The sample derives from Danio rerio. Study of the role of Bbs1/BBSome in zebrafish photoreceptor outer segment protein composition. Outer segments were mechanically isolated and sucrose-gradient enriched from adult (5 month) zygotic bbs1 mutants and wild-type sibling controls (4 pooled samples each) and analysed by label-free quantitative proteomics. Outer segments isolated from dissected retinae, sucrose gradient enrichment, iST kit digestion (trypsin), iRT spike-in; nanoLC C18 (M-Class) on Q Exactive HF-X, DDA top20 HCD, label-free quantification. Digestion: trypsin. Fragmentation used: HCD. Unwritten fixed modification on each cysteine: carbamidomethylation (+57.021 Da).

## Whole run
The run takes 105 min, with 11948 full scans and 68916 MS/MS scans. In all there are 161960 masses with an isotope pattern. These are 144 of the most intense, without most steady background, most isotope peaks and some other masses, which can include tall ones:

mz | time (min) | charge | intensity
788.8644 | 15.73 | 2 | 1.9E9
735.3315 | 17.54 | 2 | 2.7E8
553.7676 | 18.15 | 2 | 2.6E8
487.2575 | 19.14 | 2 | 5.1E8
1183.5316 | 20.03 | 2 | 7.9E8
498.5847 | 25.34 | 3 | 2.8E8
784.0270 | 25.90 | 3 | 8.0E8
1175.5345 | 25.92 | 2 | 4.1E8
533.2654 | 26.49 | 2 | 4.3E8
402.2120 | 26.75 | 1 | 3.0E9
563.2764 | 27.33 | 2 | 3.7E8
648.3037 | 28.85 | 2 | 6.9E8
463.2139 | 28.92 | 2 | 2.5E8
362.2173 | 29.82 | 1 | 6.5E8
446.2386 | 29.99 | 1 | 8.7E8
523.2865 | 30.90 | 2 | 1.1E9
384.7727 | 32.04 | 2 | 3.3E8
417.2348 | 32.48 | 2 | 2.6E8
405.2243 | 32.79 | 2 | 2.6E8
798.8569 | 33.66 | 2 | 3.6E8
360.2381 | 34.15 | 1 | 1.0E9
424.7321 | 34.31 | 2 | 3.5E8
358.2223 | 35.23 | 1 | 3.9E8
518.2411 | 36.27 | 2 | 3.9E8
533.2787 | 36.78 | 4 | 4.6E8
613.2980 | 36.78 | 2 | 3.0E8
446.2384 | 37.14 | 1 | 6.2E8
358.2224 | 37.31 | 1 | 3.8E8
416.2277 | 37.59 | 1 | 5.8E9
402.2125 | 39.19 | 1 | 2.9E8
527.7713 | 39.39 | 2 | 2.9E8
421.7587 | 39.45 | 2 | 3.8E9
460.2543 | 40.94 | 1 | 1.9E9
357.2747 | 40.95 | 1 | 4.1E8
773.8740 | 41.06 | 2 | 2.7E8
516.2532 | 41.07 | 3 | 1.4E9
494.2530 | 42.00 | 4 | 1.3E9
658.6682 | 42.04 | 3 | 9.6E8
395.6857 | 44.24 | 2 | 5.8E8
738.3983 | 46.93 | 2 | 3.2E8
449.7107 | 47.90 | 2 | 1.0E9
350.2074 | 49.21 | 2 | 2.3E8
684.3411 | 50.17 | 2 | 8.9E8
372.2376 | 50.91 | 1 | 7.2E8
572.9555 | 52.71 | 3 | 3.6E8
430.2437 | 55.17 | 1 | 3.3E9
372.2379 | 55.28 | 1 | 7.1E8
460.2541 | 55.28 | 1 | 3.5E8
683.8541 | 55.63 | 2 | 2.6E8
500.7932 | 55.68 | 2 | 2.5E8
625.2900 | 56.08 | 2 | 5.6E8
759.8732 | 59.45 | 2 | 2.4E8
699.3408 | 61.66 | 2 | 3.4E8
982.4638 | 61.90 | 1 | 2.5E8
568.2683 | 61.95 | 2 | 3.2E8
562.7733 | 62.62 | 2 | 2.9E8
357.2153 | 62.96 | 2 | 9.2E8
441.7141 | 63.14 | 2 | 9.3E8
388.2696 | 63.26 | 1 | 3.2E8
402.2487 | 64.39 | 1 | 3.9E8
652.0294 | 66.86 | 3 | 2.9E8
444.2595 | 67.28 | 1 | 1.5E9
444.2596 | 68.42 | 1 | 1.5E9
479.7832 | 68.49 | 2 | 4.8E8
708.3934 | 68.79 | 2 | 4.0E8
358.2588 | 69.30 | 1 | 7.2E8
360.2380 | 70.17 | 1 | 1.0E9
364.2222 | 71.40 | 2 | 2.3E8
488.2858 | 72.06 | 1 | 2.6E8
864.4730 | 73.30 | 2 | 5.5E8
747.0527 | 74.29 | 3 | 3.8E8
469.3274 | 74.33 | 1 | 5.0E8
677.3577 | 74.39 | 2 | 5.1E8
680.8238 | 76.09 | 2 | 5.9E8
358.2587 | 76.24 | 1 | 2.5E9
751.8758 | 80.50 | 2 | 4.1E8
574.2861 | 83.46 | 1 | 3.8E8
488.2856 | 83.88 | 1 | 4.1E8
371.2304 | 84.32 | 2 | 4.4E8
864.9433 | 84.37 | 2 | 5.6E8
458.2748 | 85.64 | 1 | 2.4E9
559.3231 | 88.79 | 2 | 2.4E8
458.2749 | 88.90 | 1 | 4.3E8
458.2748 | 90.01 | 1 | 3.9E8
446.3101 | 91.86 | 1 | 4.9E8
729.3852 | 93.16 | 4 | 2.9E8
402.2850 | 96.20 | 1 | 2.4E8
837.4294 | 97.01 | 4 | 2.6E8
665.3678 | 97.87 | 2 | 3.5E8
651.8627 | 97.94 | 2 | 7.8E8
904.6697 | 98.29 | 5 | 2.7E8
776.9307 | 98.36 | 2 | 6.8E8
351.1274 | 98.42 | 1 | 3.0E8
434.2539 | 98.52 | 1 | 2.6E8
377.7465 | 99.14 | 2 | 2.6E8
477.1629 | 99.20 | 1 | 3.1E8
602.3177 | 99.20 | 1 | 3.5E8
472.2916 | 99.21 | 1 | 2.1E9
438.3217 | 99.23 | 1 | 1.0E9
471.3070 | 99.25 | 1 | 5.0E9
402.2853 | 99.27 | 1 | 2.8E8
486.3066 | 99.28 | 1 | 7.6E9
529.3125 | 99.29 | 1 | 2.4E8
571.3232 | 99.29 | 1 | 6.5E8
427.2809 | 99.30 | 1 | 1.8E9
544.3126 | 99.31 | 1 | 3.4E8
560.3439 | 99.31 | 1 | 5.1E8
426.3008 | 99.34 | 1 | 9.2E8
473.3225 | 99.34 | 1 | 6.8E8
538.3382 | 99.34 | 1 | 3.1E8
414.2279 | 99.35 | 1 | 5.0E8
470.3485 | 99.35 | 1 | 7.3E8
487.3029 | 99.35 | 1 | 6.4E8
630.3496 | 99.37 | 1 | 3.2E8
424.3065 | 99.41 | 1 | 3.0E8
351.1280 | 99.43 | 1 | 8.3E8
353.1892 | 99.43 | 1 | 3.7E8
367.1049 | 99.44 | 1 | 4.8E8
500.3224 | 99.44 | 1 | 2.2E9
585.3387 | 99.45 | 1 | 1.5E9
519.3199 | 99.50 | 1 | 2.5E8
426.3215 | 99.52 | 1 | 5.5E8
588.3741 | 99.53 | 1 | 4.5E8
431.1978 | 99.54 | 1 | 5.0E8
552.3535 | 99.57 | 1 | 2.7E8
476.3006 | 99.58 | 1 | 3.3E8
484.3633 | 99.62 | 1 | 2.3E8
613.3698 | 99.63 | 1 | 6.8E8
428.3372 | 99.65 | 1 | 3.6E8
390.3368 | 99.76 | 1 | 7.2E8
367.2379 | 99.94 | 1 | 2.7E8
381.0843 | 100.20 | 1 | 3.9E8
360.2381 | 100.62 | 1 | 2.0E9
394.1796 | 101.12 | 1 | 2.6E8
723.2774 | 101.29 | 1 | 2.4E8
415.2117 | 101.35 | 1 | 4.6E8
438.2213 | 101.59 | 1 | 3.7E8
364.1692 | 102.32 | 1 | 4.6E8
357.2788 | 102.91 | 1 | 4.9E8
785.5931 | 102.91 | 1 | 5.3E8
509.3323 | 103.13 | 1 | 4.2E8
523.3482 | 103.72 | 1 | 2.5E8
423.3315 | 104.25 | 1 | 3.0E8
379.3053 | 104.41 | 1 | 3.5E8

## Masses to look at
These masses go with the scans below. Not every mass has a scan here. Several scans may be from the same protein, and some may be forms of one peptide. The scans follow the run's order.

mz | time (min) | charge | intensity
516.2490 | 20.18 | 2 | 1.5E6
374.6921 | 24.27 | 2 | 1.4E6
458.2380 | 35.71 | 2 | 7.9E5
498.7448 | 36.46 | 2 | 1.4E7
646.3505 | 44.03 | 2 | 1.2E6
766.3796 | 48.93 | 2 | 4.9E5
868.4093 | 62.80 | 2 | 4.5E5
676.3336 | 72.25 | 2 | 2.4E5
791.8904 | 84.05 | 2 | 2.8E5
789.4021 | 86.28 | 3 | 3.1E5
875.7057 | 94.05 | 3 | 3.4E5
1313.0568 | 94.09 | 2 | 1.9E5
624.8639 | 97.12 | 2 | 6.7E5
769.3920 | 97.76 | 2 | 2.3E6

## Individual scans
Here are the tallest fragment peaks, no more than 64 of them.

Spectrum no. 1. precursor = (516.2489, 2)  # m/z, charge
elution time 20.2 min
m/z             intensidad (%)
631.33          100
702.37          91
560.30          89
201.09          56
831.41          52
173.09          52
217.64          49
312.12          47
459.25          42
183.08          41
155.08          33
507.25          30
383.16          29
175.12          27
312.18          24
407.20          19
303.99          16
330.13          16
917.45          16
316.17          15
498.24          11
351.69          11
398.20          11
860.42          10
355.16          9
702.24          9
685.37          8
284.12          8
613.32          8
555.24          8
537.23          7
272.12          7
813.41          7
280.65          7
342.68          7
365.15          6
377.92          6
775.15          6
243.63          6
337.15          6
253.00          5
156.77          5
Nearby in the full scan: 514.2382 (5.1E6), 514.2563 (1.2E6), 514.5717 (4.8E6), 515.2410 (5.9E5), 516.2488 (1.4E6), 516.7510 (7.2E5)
Identified fragments:
y1 +R	175.12
y2 +H	312.18
y3 +F	459.25
y4 +T	560.30
y4²⁺	280.65
y5 +A	631.33
y5²⁺	316.17
y6 +A	702.37
y6²⁺	351.69
y7 +E	831.41
b2 +EA	201.09
b3 +E	330.13
y5-H2O	613.32
y7-H2O	813.41
y7-H2O²⁺	407.20
b2-H2O	183.08
b3-H2O	312.12
b4-H2O	383.16
b6-H2O	555.24
a2	173.09
precursor-H2O²⁺	507.25
int. AEA	272.12
Rank 1: EAEAATFHR, probability 0.99
From: a variant or close relative of Pyruvate kinase PKM isoform X1 (pkma, A0AC58HSQ6)

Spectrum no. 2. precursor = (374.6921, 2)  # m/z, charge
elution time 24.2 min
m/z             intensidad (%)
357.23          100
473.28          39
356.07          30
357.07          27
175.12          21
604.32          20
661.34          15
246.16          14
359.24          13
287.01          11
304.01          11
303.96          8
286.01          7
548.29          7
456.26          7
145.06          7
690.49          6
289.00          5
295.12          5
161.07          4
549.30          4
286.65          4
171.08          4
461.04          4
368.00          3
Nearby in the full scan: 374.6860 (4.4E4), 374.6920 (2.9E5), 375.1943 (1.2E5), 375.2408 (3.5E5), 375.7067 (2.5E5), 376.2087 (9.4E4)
Identified fragments:
y1 +R	175.12
y2 +A	246.16
y3 +I	359.24
y4 +N	473.28
y5 +M	604.32
y6 +G	661.34
b2 +SG	145.06
y4-NH3	456.26
Rank 1: SGMNIAR, probability 0.99
From: Pyruvate kinase PKM isoform X1 (pkma, A0AC58HSQ6)

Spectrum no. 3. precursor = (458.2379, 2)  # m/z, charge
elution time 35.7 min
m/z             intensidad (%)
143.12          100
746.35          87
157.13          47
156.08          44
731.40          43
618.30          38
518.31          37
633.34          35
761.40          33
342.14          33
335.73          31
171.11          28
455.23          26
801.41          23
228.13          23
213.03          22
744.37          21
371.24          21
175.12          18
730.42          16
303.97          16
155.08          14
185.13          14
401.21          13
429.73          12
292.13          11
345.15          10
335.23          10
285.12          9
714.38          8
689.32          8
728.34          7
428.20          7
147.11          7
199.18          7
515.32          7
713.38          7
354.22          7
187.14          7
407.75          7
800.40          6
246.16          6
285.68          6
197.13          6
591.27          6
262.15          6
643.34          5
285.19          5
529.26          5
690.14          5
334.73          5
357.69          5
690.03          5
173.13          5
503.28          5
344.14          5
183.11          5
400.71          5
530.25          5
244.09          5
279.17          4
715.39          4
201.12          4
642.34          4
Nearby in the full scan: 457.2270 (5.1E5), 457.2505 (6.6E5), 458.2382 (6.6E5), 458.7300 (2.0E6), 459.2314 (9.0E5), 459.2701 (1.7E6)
Identified fragments:
y1 +R	175.12
y3 +PV	371.24
y4 +F	518.31
y5 +D	633.34
y6 +Q	761.40
y7²⁺ +P	429.73
b2 +GP	155.08
y3-NH3	354.22
y6-NH3	744.37
Rank 1: GPQDFPVR, probability 0.99
From: A kinase (PRKA) anchor protein 8-like (akap8l, A0A0H2UKW6)

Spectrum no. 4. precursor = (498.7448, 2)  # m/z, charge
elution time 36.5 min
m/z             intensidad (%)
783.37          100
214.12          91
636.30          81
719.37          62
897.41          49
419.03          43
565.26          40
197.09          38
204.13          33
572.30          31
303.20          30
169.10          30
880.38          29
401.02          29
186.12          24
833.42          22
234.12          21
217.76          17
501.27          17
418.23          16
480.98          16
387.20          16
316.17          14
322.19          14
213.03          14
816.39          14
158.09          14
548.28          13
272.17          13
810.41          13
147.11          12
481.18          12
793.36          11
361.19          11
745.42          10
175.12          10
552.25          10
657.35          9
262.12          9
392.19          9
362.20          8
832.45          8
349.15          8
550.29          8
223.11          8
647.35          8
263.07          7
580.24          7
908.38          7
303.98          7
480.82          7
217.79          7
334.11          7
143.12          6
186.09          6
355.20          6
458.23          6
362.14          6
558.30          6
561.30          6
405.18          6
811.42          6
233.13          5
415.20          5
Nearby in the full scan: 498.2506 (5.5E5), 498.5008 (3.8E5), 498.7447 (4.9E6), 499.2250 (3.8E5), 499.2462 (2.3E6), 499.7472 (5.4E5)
Identified fragments:
y1 +K	147.11
y2 +G	204.13
y3 +V	303.20
y4 +D	418.23
y5 +M(+15.99)	565.26
y6 +A	636.30
y7 +F	783.37
y7²⁺	392.19
y8 +N	897.41
b2 +VN	214.12
b3 +F	361.19
b7	793.36
y5-CH4SO	501.27
y6-CH4SO	572.30
y7-CH4SO	719.37
y8-CH4SO	833.42
y8-NH3	880.38
b2-NH3	197.09
b4-NH3	415.20
a2	186.12
int. NF-CO	234.12
int. NF	262.12
int. M(+15.99)D	263.07
int. AM(+15.99)D	334.11
int. M(+15.99)DV	362.14
int. FAM(+15.99)D	481.18
Rank 1: VNFAM(+15.99)DVGK, probability 0.99
From: Pyruvate kinase PKM isoform X1 (pkma, A0AC58HSQ6)

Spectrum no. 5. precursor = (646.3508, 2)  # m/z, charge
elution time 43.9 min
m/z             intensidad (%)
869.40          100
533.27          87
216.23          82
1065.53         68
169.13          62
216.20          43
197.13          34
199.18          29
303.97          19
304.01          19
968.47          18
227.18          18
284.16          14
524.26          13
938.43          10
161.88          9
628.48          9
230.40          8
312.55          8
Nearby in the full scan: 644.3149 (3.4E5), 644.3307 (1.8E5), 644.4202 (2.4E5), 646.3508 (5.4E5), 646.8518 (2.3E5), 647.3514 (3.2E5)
Identified fragments:
y8	869.40
y9 +V	968.47
y10 +P	1065.53
y10²⁺	533.27
b2 +IL	227.18
y10-H2O²⁺	524.26
a2	199.18
int. PV-CO	169.13
int. PV	197.13
int. PVS	284.16
Rank 1: ILPVSSTMSQTK, probability 0.90
From: Pyruvate kinase PKM isoform X1 (pkma, A0AC58HSQ6)

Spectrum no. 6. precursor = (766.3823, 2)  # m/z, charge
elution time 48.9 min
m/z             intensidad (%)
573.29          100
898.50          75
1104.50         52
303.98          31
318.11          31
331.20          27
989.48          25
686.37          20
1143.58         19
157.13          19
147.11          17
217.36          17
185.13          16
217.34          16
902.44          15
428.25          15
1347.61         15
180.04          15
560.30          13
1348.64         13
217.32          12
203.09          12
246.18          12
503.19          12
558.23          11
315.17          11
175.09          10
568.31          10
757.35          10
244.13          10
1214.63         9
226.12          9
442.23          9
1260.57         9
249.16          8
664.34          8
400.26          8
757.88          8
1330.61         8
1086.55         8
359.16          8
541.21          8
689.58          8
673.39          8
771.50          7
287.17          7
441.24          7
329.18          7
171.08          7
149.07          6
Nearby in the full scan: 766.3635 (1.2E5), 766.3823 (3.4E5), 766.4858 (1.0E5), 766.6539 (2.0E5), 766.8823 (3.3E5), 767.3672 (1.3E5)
Identified fragments:
y1 +K	147.11
y2 +V	246.18
y5 +PDD	573.29
y6 +I	686.37
y8 +SE	902.44
y9 +S	989.48
y10 +D	1104.50
y13 +SGV	1347.61
b2 +LA	185.13
b4 +SG	329.18
b5 +V	428.25
y13-NH3	1330.61
a2	157.13
a5	400.26
int. SGV-H2O	226.12
int. SGV	244.13
int. ASGV	315.17
int. SGVD	359.16
Rank 1: LASGVDSSEIPDDVK, probability 0.90
From: non-specific serine/threonine protein kinase (oxsr1a, A5PLJ7)
Likely co-fragmented peptide: MADAGGMPQLTQPSK/2 at m/z 766.37, with b2 203.09, b3 318.11, y3 331.20, b6 503.19, y6 673.39, y8 898.50, y11 1143.58

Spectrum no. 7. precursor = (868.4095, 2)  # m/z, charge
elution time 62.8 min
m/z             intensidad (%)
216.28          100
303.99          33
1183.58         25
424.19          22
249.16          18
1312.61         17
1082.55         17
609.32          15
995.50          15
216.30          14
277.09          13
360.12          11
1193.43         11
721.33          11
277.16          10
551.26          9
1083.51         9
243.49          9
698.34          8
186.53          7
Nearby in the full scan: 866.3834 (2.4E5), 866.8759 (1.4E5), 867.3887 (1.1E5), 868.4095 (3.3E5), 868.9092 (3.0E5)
Identified fragments:
y5	609.32
y9	995.50
y11 +TS	1183.58
y12 +E	1312.61
b2 +YL	277.16
b3 +M(+15.99)	424.19
y6-NH3	721.33
a2	249.16
Rank 1: YLM(+15.99)ETSGSLEGLEYK, probability 0.90
From: Nicotinamide phosphoribosyltransferase (nampt1, E7F8T6)

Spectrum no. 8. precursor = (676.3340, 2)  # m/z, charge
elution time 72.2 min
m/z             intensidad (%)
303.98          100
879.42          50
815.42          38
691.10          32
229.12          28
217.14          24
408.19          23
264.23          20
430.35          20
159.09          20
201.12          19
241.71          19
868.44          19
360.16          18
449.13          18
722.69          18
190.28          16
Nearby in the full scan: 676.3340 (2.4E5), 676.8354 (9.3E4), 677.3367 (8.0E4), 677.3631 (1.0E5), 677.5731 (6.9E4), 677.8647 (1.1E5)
Identified fragments:
y4	408.19
y8	879.42
b2 +LD	229.12
b3 +M	360.16
b7	815.42
a2	201.12
Rank 1: LDMLTQLEGGM(+15.99)K, probability 0.90
From: A kinase (PRKA) anchor protein 8-like (akap8l, A0A0H2UKW6)

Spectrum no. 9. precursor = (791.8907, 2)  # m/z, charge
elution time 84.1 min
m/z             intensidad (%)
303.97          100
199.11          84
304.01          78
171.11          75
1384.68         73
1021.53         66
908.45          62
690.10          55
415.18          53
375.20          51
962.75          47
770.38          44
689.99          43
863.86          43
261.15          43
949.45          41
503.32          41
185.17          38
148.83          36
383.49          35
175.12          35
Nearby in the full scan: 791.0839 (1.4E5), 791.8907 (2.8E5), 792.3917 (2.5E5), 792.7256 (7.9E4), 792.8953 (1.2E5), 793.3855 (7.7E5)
Identified fragments:
y2 +NK	261.15
y3 +N	375.20
y7	908.45
y8 +L	1021.53
y11 +TDF	1384.68
b2 +PT	199.11
b4 +TD	415.18
a2	171.11
Rank 1: PTTDFLQEYLNNK, probability 0.99
From: A kinase (PRKA) anchor protein 8-like (akap8l, A0A0H2UKW6)

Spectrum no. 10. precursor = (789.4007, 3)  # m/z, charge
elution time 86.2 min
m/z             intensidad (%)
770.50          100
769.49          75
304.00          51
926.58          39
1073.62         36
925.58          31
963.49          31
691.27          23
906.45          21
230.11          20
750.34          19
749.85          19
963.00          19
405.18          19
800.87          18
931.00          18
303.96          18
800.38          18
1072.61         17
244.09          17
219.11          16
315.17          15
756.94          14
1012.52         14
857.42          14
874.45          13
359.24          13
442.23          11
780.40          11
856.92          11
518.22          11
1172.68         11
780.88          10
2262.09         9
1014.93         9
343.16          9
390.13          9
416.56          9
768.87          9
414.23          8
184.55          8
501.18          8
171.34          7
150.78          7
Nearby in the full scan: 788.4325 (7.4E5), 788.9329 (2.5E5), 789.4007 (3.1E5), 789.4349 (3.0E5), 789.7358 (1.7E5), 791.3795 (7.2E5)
Identified fragments:
y13²⁺	749.85
y14²⁺ +T	800.38
y15²⁺ +L	856.92
y16²⁺ +V	906.45
y17²⁺ +I	963.00
y18²⁺ +V	1012.52
b3 +AGD	244.09
b4 +V	343.16
b5 +V	442.23
y16-CH4SO²⁺	874.45
y17-CH4SO²⁺	931.00
b19-H2O²⁺	963.49
a4	315.17
a5	414.23
y13²⁺ 13C	750.34
Rank 1: AGDVVIVLTGWRPGSGYTNTM(+15.99)R, probability 0.90
From: Pyruvate kinase PKM isoform X1 (pkma, A0AC58HSQ6)

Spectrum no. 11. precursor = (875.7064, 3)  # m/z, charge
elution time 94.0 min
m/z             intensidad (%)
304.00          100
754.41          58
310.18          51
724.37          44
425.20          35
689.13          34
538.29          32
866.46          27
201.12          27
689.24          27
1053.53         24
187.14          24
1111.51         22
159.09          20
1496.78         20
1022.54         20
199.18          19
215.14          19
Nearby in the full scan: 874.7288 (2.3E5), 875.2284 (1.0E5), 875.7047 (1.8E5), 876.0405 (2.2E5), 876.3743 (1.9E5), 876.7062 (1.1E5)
Identified fragments:
y2 +YK	310.18
y3 +D	425.20
y4 +L	538.29
y5 +W	724.37
y8 +DTL	1053.53
b2 +VT	201.12
imm W	159.09
Rank 1: VTLDDSFM(+15.99)ENCDEDTLWLDYK, probability 0.90
From: Pyruvate kinase PKM isoform X1 (pkma, A0AC58HSQ6)

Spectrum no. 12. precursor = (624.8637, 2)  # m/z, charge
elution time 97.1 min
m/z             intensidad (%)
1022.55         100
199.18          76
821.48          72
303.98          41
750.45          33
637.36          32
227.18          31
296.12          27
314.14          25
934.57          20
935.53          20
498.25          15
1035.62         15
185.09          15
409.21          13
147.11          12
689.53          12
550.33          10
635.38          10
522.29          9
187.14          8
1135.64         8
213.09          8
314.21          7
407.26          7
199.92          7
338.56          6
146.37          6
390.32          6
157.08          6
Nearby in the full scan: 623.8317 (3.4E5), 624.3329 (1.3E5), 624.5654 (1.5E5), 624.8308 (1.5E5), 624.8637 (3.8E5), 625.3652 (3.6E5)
Identified fragments:
y1 +K	147.11
y3 +FI	407.26
y4 +D	522.29
y5 +L	635.38
y7 +SV	821.48
y9 +GG	935.53
y10 +S	1022.55
y11 +L	1135.64
b2 +LL	227.18
b3 +S	314.21
a2	199.18
Rank 1: LLSGGSVLDFIK, probability 0.99
From: non-specific serine/threonine protein kinase (oxsr1a, A5PLJ7)

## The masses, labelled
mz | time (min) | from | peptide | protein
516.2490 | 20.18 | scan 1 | EAEAATFHR | a variant or close relative of pkma
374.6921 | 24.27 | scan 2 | SGMNIAR | pkma
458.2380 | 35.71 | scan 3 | GPQDFPVR | akap8l
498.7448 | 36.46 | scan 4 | VNFAM(+15.99)DVGK | pkma
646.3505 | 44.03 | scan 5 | ILPVSSTMSQTK | pkma
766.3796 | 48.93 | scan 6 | LASGVDSSEIPDDVK | oxsr1a
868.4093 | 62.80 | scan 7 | YLM(+15.99)ETSGSLEGLEYK | nampt1
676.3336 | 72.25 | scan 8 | LDMLTQLEGGM(+15.99)K | akap8l
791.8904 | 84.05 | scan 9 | PTTDFLQEYLNNK | akap8l
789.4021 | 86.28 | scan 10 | AGDVVIVLTGWRPGSGYTNTM(+15.99)R | pkma
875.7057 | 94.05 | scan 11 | VTLDDSFM(+15.99)ENCDEDTLWLDYK | pkma
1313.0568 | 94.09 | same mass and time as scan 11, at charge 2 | VTLDDSFM(+15.99)ENCDEDTLWLDYK | pkma
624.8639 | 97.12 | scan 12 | LLSGGSVLDFIK | oxsr1a
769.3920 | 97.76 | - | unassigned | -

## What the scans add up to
- Scans 1, 2, 4, 5, 10 and 11: 6 peptides of Pyruvate kinase PKM isoform X1 (pkma, A0AC58HSQ6) or of its close relatives.
- Scans 3, 8 and 9: 3 peptides of A kinase (PRKA) anchor protein 8-like (akap8l, A0A0H2UKW6). These scans cover residues 81-92, 237-244 and 408-420 of its 645 residues.
- Scans 6 and 12: 2 peptides of non-specific serine/threonine protein kinase (oxsr1a, A5PLJ7). These scans cover residues 94-105 and 491-505 of its 515 residues.